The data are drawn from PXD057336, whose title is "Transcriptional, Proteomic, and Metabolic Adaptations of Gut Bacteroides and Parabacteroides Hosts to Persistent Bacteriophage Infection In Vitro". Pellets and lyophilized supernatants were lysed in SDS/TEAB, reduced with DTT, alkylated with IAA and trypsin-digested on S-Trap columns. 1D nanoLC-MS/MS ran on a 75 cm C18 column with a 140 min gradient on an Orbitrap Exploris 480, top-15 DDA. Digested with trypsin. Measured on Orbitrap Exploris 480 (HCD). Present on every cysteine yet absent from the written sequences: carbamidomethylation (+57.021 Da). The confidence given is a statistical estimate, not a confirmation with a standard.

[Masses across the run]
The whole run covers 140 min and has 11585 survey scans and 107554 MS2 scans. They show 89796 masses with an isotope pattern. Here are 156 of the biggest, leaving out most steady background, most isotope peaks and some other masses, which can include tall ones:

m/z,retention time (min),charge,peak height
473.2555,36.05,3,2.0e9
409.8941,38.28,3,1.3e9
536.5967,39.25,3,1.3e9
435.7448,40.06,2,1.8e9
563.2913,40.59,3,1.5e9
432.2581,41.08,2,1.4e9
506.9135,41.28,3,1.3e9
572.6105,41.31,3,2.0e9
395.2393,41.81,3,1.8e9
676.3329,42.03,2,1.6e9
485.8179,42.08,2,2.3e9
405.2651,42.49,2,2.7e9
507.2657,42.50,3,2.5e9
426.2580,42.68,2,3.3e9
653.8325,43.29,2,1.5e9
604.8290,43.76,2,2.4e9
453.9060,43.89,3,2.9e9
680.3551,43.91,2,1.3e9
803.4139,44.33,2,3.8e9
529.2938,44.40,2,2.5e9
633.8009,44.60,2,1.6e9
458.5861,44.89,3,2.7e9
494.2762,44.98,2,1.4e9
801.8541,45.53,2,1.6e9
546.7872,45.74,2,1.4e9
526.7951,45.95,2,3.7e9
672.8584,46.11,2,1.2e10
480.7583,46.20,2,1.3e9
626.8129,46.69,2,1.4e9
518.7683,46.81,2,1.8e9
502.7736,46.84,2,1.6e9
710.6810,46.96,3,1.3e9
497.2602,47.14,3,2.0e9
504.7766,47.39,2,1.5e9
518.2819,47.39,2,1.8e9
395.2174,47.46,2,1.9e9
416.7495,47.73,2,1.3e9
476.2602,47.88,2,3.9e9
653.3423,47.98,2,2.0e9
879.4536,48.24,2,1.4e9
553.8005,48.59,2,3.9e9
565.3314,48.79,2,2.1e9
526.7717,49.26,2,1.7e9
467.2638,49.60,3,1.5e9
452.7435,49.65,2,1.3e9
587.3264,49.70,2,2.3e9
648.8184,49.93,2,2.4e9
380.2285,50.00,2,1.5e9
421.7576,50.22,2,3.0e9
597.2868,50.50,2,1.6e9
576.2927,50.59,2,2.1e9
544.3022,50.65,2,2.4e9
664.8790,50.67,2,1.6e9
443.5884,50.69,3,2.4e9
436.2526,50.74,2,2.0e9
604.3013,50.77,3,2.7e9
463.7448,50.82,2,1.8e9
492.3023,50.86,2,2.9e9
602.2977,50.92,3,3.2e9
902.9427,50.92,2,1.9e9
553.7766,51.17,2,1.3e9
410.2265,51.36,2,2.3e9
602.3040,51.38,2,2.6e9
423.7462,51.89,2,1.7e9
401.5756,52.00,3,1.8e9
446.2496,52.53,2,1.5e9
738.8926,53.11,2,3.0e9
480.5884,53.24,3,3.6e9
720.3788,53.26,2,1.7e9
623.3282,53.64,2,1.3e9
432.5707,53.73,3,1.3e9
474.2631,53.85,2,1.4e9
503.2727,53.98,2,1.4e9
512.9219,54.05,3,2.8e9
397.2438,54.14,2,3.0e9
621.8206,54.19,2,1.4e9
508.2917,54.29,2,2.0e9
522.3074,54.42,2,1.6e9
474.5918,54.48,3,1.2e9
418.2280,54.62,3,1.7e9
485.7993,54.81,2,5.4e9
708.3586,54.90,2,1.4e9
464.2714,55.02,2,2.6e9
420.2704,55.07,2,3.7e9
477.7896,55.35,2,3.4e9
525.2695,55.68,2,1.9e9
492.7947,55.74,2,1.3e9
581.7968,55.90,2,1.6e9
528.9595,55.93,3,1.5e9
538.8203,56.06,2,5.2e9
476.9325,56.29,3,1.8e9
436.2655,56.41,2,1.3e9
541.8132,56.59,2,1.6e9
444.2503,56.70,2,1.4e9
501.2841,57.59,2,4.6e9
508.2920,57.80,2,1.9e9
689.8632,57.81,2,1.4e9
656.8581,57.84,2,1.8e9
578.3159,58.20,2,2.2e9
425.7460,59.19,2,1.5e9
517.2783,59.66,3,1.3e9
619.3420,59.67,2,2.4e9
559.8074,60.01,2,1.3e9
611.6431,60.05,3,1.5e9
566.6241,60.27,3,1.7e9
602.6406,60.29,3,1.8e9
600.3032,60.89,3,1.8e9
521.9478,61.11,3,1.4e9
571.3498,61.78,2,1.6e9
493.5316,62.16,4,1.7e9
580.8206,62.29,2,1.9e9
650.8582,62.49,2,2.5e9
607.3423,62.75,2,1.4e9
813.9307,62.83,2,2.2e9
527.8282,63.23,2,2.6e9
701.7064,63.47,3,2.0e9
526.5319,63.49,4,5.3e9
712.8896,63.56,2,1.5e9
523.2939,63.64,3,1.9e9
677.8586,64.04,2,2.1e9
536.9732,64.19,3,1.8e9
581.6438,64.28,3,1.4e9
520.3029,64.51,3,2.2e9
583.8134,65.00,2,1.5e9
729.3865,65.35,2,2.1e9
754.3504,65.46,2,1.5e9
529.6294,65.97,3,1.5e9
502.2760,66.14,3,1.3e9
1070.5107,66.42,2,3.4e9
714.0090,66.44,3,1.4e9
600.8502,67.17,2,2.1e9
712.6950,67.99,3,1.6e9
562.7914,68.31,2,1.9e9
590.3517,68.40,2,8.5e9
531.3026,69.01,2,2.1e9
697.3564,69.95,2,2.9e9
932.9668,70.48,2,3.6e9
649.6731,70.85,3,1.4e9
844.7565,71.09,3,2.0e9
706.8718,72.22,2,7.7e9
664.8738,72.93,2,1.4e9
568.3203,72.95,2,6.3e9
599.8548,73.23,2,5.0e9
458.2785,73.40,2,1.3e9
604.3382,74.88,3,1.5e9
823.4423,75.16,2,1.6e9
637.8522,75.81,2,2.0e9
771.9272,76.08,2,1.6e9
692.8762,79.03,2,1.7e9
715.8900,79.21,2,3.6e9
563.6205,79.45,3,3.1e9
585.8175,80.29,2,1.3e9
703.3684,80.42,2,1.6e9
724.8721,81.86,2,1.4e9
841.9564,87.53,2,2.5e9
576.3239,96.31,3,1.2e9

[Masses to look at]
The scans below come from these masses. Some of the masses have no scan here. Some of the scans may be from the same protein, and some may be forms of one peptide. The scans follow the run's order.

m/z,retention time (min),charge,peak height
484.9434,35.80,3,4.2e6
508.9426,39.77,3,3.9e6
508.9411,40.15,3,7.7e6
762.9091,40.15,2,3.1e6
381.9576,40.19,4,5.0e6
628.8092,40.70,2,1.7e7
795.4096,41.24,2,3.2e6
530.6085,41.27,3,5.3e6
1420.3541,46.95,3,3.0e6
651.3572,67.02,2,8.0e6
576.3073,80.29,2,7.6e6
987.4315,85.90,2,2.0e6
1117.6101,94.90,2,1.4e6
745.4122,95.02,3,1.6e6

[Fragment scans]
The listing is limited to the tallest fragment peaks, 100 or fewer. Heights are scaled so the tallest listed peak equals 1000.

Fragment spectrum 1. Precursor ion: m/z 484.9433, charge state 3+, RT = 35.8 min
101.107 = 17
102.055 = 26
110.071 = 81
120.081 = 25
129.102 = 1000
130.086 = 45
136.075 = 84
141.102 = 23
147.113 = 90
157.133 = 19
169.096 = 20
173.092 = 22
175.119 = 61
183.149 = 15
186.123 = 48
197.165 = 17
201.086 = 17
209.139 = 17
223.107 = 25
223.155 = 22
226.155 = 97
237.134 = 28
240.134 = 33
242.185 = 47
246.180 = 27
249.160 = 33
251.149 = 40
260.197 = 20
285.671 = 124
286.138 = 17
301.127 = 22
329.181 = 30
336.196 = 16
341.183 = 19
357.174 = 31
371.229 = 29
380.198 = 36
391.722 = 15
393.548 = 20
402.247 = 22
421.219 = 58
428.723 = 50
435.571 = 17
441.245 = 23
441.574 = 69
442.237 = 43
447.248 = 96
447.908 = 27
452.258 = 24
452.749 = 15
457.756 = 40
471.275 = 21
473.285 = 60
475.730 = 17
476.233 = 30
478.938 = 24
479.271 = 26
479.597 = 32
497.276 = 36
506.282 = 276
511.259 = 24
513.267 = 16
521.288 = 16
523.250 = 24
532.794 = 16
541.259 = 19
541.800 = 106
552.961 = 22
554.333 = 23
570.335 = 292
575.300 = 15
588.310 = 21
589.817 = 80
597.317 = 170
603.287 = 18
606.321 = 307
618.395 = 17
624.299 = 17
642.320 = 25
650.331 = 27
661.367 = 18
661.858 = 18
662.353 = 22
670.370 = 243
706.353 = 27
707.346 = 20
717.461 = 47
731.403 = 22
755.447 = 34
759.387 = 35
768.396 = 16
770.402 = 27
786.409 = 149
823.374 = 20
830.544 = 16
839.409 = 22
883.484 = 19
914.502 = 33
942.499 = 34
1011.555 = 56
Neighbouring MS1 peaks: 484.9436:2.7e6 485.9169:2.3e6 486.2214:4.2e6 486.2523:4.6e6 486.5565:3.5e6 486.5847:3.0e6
Fragment annotation: {"y1 +R": 175.119, "y3 +NI": 402.247, "y4 +A": 473.285, "y5 +P": 570.335, "y5 2+": 285.671, "y6 2+ +T": 336.196, "y7 +D": 786.409, "y8 +K": 914.502, "y8 2+": 457.756, "y9 +P": 1011.555, "y9 2+": 506.282, "y10 2+ +A": 541.800, "y11 2+ +E": 606.321, "y12 2+ +K": 670.370, "y12 3+": 447.248, "b2 +IK": 242.185, "b3 +E": 371.229, "b7 2+": 391.722, "b8 +T": 883.484, "y7-H2O": 768.396, "y9-H2O 2+": 497.276, "y10-H2O 2+": 532.794, "y11-H2O 2+": 597.317, "y12-H2O 2+": 661.367, "y12-NH3 2+": 661.858, "parent-H2O 3+": 478.938, "parent-NH3 3+": 479.271, "int. AP-CO": 141.102, "int. AP": 169.096, "int. EA-CO": 173.092, "int. EA": 201.086, "int. PK": 226.155, "int. KEA": 329.181, "int. PKD": 341.183, "K immonium": 101.107, "E immonium": 102.055}
Rank 1: IKEAPKDTPANIR, probability 0.99

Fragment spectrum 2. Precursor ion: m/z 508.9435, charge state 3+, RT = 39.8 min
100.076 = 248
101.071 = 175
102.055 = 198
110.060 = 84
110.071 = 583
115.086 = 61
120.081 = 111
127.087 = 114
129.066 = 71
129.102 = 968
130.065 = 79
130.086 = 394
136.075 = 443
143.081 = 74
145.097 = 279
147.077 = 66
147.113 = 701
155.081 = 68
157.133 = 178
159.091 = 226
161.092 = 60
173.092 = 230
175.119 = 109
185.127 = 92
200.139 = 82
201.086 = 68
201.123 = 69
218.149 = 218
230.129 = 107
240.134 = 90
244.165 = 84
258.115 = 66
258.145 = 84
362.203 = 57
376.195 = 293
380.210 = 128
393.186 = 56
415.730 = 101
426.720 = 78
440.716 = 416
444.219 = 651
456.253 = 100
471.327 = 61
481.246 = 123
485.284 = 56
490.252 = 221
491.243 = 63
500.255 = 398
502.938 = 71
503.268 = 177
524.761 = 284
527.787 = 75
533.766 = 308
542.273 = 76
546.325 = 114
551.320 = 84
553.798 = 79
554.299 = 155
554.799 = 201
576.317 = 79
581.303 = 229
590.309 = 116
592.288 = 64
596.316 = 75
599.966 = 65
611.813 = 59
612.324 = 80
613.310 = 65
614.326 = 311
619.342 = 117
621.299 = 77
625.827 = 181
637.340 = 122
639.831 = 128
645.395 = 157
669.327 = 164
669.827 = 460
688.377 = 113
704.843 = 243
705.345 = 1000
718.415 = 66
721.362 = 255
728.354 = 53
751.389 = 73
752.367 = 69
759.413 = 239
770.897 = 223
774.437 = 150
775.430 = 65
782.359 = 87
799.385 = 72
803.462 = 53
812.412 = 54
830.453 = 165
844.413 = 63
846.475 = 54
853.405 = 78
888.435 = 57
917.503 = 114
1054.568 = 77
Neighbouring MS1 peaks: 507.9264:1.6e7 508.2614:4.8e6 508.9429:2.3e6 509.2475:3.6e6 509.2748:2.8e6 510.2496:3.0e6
Fragment annotation: {"y1 +K": 147.113, "y5": 546.325, "y6 +V": 645.395, "y7 +E": 774.437, "y8 2+ +H": 456.253, "b4": 485.284, "b5 +E": 614.326, "b6 +H": 751.389, "b6 2+": 376.195, "b7 2+ +E": 440.716, "b8 2+ +V": 490.252, "b9 2+ +S": 533.766, "b10 2+ +L": 590.309, "b11 2+ +A": 625.827, "y1-H2O": 129.102, "y1-NH3": 130.086, "y2-NH3": 258.145, "b5-H2O": 596.316, "b8-H2O 2+": 481.246, "b9-H2O 2+": 524.761, "b10-H2O 2+": 581.303, "parent-H2O 3+": 502.938, "parent-NH3 3+": 503.268, "Q immonium": 101.071, "E immonium": 102.055, "H immonium": 110.071}
Rank 1: RSQLEHEVSLAQK, probability 0.99
Apparently also in the isolation window: WAAHYVAAK (2+, m/z 508.77): y2 218.149, y5 551.320, y6 688.377, b6 728.354, y7 759.413, b7 799.385, y8 830.453

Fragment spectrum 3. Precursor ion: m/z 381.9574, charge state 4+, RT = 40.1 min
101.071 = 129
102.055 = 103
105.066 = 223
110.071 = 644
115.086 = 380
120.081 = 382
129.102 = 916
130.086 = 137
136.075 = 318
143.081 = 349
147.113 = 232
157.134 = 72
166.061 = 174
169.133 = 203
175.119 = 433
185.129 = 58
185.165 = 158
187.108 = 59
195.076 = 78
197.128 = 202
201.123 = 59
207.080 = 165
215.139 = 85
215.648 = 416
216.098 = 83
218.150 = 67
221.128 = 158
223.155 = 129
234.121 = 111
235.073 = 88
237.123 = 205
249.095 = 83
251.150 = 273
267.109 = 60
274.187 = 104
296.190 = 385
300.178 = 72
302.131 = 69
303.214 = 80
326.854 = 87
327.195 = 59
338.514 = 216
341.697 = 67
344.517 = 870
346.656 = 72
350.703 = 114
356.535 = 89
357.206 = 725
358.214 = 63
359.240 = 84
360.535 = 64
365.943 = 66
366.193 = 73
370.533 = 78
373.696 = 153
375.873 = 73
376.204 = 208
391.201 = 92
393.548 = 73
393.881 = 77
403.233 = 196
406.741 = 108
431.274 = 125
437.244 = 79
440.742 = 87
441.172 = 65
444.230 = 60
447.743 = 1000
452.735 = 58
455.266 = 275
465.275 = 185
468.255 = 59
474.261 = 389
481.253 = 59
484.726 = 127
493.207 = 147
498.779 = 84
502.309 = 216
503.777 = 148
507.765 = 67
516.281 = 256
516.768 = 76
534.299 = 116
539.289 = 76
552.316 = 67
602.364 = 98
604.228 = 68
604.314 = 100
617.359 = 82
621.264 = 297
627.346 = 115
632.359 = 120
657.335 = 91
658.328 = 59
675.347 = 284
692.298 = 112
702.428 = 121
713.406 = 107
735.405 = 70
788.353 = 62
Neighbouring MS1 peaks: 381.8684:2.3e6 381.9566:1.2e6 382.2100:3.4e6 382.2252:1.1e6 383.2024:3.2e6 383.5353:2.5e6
Fragment annotation: {"y1 +R": 175.119, "y2 +K": 303.214, "y3 +Q": 431.274, "y4 +A": 502.309, "y6 +SL": 702.428, "y9 2+ +HEV": 534.299, "y9 3+": 356.535, "y11 3+ +LE": 437.244, "b2 +SQ": 216.098, "Q immonium": 101.071, "E immonium": 102.055, "H immonium": 110.071}
Rank 1: SQLEHEVSLAQKR, probability 0.90

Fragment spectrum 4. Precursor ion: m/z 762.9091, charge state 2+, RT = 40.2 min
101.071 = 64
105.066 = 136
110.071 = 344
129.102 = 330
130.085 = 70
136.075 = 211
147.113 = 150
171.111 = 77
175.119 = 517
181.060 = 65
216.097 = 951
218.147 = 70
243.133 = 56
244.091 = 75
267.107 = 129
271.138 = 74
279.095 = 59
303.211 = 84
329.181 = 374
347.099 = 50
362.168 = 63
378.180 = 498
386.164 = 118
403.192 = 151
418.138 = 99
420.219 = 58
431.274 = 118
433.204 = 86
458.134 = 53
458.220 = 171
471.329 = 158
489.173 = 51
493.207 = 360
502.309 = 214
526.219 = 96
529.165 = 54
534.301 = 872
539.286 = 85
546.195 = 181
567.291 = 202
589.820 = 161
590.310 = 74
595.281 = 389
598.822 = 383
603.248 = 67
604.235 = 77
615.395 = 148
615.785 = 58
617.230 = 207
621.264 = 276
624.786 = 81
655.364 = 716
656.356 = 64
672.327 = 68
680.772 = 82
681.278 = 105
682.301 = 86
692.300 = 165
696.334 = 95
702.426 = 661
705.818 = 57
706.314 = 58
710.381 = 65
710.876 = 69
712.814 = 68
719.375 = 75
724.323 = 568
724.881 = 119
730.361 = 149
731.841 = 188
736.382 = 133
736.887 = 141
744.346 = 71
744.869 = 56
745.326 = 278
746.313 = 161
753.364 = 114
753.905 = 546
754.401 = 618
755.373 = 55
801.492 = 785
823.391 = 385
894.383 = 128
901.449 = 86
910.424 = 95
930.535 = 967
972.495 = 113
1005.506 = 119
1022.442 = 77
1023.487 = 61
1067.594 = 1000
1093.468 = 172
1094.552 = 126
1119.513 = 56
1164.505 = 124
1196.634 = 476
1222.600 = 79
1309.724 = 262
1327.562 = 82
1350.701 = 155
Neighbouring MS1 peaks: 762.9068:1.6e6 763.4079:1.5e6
Same neutral mass as scan 3, at another charge and at about the same time. Shared peaks include scan 3's b2, y1, y2, y3, y4, y6 and y9 2+.
Fragment annotation: {"y1 +R": 175.119, "y2 +K": 303.211, "y3 +Q": 431.274, "y4 +A": 502.309, "y5 +L": 615.395, "y6 +S": 702.426, "y7 +V": 801.492, "y8 +E": 930.535, "y9 +H": 1067.594, "y9 2+": 534.301, "y10 +E": 1196.634, "y10 2+": 598.822, "y11 +L": 1309.724, "y11 2+": 655.364, "b2 +SQ": 216.097, "b3 +L": 329.181, "b4 +E": 458.220, "b5 +H": 595.281, "b6 +E": 724.323, "b7 +V": 823.391, "b8 +S": 910.424, "b10 +LA": 1094.552, "b11 +Q": 1222.600, "b12 +K": 1350.701, "y10-H2O 2+": 589.820, "y10-NH3 2+": 590.310, "y12-H2O 2+": 710.381, "y12-NH3 2+": 710.876, "b6-H2O": 706.314, "b7-H2O 2+": 403.192, "b9-H2O": 1005.506, "a5": 567.291, "a6": 696.334, "parent-H2O 2+": 753.905, "parent-NH3 2+": 754.401, "int. LE": 243.133, "int. EH": 267.107, "Q immonium": 101.071, "H immonium": 110.071}
Rank 1: SQLEHEVSLAQKR, probability 0.99

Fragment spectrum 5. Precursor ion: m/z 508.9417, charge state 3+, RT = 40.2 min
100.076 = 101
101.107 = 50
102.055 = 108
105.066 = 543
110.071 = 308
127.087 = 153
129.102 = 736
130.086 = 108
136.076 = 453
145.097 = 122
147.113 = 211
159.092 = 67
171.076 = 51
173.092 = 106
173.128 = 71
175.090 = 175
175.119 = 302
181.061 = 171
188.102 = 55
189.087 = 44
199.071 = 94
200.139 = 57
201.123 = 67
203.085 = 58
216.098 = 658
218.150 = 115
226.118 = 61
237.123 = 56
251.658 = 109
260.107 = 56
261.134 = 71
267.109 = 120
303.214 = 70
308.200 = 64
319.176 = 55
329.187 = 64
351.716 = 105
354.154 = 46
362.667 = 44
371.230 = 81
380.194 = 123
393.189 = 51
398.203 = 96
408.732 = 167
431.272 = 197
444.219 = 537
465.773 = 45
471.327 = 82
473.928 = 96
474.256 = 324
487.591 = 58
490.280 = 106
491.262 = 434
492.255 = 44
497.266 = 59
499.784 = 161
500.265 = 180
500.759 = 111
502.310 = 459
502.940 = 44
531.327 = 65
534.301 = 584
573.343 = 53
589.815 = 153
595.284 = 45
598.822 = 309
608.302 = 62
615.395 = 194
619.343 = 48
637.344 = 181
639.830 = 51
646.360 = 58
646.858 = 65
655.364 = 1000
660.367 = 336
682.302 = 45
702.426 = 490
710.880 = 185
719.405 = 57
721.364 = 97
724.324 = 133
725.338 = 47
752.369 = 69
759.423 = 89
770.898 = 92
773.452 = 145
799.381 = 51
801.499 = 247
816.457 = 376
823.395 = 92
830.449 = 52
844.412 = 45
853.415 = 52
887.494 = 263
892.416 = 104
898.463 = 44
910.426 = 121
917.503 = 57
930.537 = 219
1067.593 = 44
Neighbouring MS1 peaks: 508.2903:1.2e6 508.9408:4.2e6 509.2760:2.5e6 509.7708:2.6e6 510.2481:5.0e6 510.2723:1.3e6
The same neutral mass as scan 4, at another charge and at about the same time. The peaks in common include scan 4's y5, y6, y7, y8, y9, y9 2+, y10 2+ and y11 2+.
Fragment annotation: {"y1 +R": 175.119, "y2 +K": 303.214, "y3 +Q": 431.272, "y4 +A": 502.310, "y4 2+": 251.658, "y5 +L": 615.395, "y5 2+": 308.200, "y6 +S": 702.426, "y6 2+": 351.716, "y7 +V": 801.499, "y8 +E": 930.537, "y8 2+": 465.773, "y9 +H": 1067.593, "y9 2+": 534.301, "y10 2+ +E": 598.822, "y11 2+ +L": 655.364, "b2 +SQ": 216.098, "b5 +LEH": 595.284, "b6 +E": 724.324, "b6 2+": 362.667, "b7 +V": 823.395, "b8 +S": 910.426, "y10-H2O 2+": 589.815, "y11-H2O 2+": 646.360, "y11-NH3 2+": 646.858, "y12-NH3 2+": 710.880, "b2-NH3": 199.071, "b6-NH3 2+": 354.154, "b8-H2O": 892.416, "a2": 188.102, "parent-H2O 3+": 502.940, "int. SL-CO": 173.128, "int. SL": 201.123, "int. EH": 267.109, "int. VSLA": 371.230, "int. LEH": 380.194, "K immonium": 101.107, "E immonium": 102.055, "H immonium": 110.071}
Rank 1: SQLEHEVSLAQKR, probability 0.99
Apparently also in the isolation window: AMGVELKDR (2+, m/z 509.77): b2 203.085, b3 260.107, y4 531.327, y5 660.367, y7 816.457

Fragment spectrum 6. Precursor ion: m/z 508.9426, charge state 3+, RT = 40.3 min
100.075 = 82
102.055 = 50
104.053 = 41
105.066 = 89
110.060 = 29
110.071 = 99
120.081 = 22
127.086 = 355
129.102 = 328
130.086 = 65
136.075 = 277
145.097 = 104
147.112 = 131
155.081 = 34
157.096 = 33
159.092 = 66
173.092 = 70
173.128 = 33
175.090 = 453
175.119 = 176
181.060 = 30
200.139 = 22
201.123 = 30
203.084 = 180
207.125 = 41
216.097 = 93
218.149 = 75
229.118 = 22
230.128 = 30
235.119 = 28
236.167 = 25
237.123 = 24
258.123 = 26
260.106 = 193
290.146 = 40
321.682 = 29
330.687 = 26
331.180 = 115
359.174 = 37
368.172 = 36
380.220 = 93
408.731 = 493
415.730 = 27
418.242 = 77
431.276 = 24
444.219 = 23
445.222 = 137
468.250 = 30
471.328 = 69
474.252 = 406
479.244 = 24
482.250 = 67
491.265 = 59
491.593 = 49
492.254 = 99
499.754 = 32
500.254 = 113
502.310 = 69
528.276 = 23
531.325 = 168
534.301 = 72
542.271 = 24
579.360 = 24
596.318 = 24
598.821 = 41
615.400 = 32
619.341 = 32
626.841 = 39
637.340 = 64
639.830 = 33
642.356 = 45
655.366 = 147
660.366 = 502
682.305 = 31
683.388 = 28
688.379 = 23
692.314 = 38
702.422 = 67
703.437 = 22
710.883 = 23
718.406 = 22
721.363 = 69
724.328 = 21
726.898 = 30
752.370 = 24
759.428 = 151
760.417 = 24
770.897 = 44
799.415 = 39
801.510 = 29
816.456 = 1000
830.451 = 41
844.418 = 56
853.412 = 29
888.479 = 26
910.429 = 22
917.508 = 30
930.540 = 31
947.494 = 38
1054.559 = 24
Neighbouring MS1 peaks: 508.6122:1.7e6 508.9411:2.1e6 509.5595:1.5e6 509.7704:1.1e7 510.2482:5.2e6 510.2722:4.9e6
Same neutral mass as scan 4, in a different charge state and at about the same time. The peaks in common include that scan's y3, y4, y5, y6, y8, y9 2+, y10 2+ and y11 2+.
Fragment annotation: {"y1 +R": 175.119, "y3 +QK": 431.276, "y4 +A": 502.310, "y5 +L": 615.400, "y6 +S": 702.422, "y8 +EV": 930.540, "y9 2+ +H": 534.301, "y10 2+ +E": 598.821, "y11 2+ +L": 655.366, "b2 +SQ": 216.097, "b6": 724.328, "b8 +VS": 910.429, "y12-NH3 2+": 710.883, "E immonium": 102.055, "H immonium": 110.071}
Rank 1: SQLEHEVSLAQKR, probability 0.90
Apparently also in the isolation window: AMGVELKDR (2+, m/z 509.77): b2 203.084, b3 260.106, y2 290.146, b4 359.174, y3 418.242, y4 531.325, y5 660.366, y7 816.456, y8 947.494

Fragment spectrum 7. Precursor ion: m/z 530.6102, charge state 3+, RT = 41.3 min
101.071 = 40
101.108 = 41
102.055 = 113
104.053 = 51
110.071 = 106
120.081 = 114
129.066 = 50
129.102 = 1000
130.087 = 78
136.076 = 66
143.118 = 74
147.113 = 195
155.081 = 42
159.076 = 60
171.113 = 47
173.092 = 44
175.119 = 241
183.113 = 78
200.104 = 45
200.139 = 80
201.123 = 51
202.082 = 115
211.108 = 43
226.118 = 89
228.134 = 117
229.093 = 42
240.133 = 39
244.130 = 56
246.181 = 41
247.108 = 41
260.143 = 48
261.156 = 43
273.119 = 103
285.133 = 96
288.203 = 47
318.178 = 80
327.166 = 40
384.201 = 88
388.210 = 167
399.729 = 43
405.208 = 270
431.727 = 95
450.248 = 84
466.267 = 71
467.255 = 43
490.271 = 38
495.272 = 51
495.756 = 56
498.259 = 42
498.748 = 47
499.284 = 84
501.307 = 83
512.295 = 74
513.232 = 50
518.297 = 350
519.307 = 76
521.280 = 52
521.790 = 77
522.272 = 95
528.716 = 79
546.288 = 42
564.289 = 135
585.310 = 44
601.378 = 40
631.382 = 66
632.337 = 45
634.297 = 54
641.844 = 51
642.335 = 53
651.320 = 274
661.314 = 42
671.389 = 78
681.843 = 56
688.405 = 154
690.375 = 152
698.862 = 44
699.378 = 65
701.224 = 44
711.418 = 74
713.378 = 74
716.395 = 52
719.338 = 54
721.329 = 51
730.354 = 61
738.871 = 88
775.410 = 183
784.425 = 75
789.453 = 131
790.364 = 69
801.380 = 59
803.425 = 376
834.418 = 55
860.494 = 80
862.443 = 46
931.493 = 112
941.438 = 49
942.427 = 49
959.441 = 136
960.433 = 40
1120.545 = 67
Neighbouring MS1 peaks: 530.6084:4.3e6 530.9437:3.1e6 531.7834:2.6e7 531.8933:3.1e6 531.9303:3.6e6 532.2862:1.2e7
Fragment annotation: {"y1 +K": 147.113, "y2 +N": 261.156, "y3 +G": 318.178, "y4 +S": 405.208, "y5 +L": 518.297, "y6 +I": 631.382, "y7 +G": 688.405, "y8 +T": 789.453, "y11 +DTD": 1120.545, "y13 2+ +NK": 681.843, "y14 2+ +N": 738.871, "b2 +IN": 228.134, "b5 +NKD": 585.310, "b7 +TD": 801.380, "b9 +TG": 959.441, "y1-H2O": 129.102, "y1-NH3": 130.087, "y2-NH3": 244.130, "y14-NH3 2+": 730.354, "b2-NH3": 211.108, "b9-H2O": 941.438, "b9-NH3": 942.427, "a2": 200.139, "K immonium": 101.108}
Rank 1: INNKDTDTGILSGNK, probability 0.99

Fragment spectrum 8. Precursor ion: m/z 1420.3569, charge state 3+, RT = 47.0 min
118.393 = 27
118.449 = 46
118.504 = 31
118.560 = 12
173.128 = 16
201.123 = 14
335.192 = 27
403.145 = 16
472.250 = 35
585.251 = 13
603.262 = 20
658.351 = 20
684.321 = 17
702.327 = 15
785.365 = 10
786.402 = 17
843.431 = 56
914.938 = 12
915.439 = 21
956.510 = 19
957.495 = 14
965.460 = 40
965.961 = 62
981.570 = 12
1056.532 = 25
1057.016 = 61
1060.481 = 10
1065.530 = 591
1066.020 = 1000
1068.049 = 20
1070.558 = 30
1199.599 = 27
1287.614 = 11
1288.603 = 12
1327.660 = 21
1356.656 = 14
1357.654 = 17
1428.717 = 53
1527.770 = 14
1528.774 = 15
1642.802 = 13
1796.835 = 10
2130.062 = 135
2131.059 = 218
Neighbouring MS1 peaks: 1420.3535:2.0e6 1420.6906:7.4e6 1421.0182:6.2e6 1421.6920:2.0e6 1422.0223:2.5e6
Fragment annotation: no ion series assigned
Rank 1: unidentified

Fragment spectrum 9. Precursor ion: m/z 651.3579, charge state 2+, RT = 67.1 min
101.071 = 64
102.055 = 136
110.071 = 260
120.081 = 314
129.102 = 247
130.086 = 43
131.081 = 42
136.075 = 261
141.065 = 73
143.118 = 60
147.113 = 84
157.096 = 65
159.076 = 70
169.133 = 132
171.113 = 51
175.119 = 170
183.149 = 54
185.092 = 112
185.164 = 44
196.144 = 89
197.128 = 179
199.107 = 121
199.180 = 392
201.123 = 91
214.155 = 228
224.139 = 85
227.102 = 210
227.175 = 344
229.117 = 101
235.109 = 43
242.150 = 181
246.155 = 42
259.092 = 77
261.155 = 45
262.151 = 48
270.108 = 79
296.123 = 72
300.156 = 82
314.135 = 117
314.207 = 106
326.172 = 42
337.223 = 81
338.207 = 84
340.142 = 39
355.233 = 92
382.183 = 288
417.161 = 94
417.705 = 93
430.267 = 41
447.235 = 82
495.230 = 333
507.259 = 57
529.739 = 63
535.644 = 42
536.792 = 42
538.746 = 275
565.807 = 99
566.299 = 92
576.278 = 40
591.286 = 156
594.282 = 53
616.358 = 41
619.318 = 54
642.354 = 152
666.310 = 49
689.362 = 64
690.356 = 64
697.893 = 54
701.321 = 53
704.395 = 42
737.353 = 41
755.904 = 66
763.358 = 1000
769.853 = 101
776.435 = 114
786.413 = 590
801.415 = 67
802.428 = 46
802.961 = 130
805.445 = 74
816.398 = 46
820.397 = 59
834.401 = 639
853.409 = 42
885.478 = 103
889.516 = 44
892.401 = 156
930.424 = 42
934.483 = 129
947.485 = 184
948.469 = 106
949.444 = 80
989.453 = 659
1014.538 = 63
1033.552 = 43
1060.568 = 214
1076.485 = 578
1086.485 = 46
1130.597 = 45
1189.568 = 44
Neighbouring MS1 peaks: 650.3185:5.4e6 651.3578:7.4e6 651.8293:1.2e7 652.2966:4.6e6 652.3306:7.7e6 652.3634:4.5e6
Fragment annotation: {"y1 +K": 147.113, "y4 +MQT": 507.259, "y6 +TE": 737.353, "y7 +P": 834.401, "y7 2+": 417.705, "y8 +L": 947.485, "y9 +I": 1060.568, "b2 +QI": 242.150, "b3 +I": 355.233, "y1-H2O": 129.102, "y1-NH3": 130.086, "y7-H2O": 816.398, "b2-H2O": 224.139, "b3-H2O": 337.223, "b3-NH3": 338.207, "a1": 101.071, "a2": 214.155, "parent-H2O 2+": 642.354, "E immonium": 102.055}
Rank 1: QIILPTEMQTK, probability 0.99
Apparently also in the isolation window: LLSPEPCMLSR (2+, m/z 651.83): y1 175.119, b2 227.175, y2 262.151, b3 314.207, y5 666.310, y6 763.358, y7 892.401, y8 989.453, y9 1076.485, y10 1189.568

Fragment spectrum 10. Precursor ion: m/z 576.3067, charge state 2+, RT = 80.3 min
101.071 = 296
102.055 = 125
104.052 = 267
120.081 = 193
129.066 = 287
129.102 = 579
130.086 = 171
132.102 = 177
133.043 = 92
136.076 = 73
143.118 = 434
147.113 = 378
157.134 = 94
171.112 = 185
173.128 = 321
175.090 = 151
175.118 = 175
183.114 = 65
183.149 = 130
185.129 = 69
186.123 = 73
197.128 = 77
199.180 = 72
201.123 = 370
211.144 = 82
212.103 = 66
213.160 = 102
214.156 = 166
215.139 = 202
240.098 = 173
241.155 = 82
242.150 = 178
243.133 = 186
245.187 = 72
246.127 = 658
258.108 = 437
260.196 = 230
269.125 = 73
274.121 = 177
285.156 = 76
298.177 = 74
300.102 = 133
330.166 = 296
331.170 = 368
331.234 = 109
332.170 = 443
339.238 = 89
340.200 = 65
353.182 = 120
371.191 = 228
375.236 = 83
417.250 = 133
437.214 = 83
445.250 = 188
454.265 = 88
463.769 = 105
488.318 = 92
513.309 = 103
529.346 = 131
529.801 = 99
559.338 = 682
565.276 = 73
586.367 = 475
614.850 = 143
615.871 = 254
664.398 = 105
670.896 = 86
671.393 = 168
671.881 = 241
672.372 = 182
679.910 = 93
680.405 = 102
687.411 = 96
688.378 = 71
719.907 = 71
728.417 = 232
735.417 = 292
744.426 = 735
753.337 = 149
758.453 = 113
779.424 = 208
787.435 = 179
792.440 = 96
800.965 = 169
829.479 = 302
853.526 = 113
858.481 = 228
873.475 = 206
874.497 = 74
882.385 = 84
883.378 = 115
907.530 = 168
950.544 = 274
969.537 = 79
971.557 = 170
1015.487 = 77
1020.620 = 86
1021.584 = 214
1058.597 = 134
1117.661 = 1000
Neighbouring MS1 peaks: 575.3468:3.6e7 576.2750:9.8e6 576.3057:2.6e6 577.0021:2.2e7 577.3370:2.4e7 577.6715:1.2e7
Fragment annotation: no ion series assigned
Rank 1: none found
Some peaks fit a peptide that may have been co-isolated: AGIEQLPLKDSFVAIK (3+, m/z 577.00): b2 129.066, y1 147.113, b3 242.150, y2 260.196, y3 331.234, b4 371.191, y8 907.530, y10 1117.661

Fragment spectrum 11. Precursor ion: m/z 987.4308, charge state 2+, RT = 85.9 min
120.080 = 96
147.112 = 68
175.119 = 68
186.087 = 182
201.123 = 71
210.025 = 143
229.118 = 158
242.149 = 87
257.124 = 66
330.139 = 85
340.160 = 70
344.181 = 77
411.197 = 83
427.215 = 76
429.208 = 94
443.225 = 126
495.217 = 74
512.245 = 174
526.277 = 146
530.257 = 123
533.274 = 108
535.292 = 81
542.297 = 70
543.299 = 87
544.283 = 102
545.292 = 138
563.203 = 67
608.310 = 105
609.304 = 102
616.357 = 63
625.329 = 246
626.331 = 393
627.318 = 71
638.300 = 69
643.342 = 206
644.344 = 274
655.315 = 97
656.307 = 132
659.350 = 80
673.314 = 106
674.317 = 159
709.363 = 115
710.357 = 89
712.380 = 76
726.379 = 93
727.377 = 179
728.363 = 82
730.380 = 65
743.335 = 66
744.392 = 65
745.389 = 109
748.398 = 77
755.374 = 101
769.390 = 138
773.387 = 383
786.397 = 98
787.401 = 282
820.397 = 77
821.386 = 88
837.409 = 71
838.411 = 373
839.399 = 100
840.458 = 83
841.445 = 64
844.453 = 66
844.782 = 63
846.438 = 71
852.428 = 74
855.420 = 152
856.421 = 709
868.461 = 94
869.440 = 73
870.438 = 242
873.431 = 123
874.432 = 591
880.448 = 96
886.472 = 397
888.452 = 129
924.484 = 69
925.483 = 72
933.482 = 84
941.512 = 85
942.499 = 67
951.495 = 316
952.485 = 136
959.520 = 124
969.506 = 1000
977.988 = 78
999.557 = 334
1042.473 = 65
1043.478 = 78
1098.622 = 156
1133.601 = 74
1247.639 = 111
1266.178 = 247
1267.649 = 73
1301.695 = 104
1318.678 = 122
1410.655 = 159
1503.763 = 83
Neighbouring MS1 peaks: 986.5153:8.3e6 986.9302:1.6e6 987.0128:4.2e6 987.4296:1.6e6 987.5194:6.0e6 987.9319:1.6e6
Fragment annotation: no ion series assigned
Rank 1: no confident match

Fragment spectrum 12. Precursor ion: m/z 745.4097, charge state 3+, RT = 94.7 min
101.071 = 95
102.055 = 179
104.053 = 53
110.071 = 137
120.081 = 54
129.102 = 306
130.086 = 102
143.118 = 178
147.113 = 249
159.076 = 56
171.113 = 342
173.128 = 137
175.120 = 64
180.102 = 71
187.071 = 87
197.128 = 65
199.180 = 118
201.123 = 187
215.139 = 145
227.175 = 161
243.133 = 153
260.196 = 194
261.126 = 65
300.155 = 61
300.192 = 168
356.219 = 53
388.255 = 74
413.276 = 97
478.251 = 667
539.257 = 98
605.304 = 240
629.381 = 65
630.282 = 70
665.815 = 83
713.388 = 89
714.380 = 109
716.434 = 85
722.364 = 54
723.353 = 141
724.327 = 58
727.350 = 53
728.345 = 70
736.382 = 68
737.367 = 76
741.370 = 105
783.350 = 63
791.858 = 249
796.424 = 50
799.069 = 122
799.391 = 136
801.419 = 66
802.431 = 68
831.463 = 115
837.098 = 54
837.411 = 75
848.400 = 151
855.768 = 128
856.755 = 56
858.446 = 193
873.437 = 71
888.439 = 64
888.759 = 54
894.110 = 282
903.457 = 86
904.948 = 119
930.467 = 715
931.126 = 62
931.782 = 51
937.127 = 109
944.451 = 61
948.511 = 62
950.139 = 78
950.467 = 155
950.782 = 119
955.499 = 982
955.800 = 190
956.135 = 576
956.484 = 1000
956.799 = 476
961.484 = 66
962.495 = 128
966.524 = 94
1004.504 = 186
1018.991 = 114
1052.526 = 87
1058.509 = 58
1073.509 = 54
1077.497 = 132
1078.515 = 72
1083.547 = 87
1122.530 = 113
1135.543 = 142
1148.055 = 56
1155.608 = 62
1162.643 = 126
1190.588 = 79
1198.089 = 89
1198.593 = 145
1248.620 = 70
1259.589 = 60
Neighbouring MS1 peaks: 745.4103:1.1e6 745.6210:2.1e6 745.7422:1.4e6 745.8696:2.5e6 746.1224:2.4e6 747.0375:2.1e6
Fragment annotation: {"y1 +R": 175.120, "y5": 629.381, "y7 +GD": 801.419, "y8 +G": 858.446, "y9 +P": 955.499, "y9 2+": 478.251, "y11 +TV": 1155.608, "b2 +IL": 227.175, "b9": 966.524, "b9-H2O": 948.511, "b11-H2O": 1162.643, "a2": 199.180, "Q immonium": 101.071}
Rank 1: ILVNPIDNSITVPGGDNVQLR, probability 0.90
Apparently also in the isolation window: LGENGITEKDILIHDAHCMDNTLQLK (4+, m/z 745.37): y1 147.113, b2 171.113, y2 260.196, b3 300.155, y3 388.255, y6 716.434, y8 962.495, y9 1122.530, y10 1259.589

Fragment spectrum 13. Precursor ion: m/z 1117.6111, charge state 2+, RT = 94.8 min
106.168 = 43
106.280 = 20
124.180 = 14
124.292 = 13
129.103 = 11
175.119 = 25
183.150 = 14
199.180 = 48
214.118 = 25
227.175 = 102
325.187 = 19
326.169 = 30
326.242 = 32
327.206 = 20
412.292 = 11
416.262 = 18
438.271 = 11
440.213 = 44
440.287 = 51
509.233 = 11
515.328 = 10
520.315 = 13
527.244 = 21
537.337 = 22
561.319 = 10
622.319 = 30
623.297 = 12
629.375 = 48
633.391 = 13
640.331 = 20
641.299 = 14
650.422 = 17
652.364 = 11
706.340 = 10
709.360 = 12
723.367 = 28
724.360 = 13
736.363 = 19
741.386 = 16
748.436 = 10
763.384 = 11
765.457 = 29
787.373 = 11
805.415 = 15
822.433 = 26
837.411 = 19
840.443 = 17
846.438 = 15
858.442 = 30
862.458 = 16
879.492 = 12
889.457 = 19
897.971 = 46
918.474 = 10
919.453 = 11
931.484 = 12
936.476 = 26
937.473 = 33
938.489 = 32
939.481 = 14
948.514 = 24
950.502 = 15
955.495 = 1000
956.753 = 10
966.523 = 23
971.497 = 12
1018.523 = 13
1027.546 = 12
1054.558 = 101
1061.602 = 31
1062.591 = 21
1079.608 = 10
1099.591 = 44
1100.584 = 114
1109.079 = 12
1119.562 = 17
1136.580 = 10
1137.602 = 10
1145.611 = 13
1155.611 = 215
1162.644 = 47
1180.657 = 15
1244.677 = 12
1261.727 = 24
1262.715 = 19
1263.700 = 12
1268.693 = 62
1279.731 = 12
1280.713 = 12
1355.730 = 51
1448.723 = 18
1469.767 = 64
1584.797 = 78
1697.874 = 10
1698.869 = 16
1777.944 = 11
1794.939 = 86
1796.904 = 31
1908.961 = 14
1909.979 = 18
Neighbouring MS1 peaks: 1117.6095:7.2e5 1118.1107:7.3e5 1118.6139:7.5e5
Same neutral mass as scan 12, at another charge and at about the same time. Shared peaks include that scan's b2, b9, y1, y5, y8, y9 and y11.
Fragment annotation: {"y1 +R": 175.119, "y3 +QL": 416.262, "y4 +V": 515.328, "y5 +N": 629.375, "y8 +GGD": 858.442, "y9 +P": 955.495, "y10 +V": 1054.558, "y11 +T": 1155.611, "y12 +I": 1268.693, "y13 +S": 1355.730, "y14 +N": 1469.767, "y15 +D": 1584.797, "y16 +I": 1697.874, "y17 +P": 1794.939, "y17 2+": 897.971, "y18 +N": 1908.961, "b2 +IL": 227.175, "b3 +V": 326.242, "b4 +N": 440.287, "b5 +P": 537.337, "b6 +I": 650.422, "b7 +D": 765.457, "b8 +N": 879.492, "b9 +S": 966.523, "b10 +I": 1079.608, "b11 +T": 1180.657, "b12 +V": 1279.731, "y9-H2O": 937.473, "y11-H2O": 1137.602, "y17-NH3 2+": 889.457, "b5-NH3": 520.315, "b6-NH3": 633.391, "b8-NH3": 862.458, "b9-H2O": 948.514, "b10-H2O": 1061.602, "b10-NH3": 1062.591, "b11-H2O": 1162.644, "b12-H2O": 1261.727, "a2": 199.180, "a4": 412.292, "int. VN": 214.118, "int. NPI": 325.187, "int. PID": 326.169, "int. NPID": 440.213, "int. PIDNS": 527.244, "int. PIDNSI": 640.331, "y16 13C": 1698.869, "y18 13C": 1909.979}
Rank 1: ILVNPIDNSITVPGGDNVQLR, probability 0.99

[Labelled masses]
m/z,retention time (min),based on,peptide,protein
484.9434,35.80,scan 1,IKEAPKDTPANIR,Uncharacterized protein (A0A6N2U4Y0)
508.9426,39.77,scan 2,RSQLEHEVSLAQK,Uncharacterized protein (A0A6N2U4Y0)
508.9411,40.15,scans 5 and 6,SQLEHEVSLAQKR,Uncharacterized protein (A0A6N2U4Y0)
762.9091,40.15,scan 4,SQLEHEVSLAQKR,Uncharacterized protein (A0A6N2U4Y0)
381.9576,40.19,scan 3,SQLEHEVSLAQKR,Uncharacterized protein (A0A6N2U4Y0)
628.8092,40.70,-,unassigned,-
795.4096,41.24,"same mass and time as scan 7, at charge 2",INNKDTDTGILSGNK,Outer membrane protein beta-barrel domain-containing protein (A0A6N2WYT8)
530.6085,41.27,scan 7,INNKDTDTGILSGNK,Outer membrane protein beta-barrel domain-containing protein (A0A6N2WYT8)
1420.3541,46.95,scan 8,unassigned,-
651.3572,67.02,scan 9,QIILPTEMQTK,Outer membrane protein beta-barrel domain-containing protein (A0A6N2WYT8)
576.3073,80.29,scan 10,unassigned,-
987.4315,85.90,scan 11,unassigned,-
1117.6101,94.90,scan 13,ILVNPIDNSITVPGGDNVQLR,Outer membrane protein beta-barrel domain-containing protein (A0A6N2WYT8)
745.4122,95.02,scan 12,ILVNPIDNSITVPGGDNVQLR,Outer membrane protein beta-barrel domain-containing protein (A0A6N2WYT8)

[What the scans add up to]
- Scans 1, 2, 3, 4, 5 and 6: 3 peptides of Uncharacterized protein (BILFYP9_01882, A0A6N2U4Y0, Bacteroides intestinalis). These scans cover residues 4-30 of its 56 residues.
- Scans 7, 9, 12 and 13: 3 peptides of Outer membrane protein beta-barrel domain-containing protein (BILFYP9_03954, A0A6N2WYT8, Bacteroides intestinalis). These scans cover residues 126-136, 153-173 and 756-770 of its 770 residues.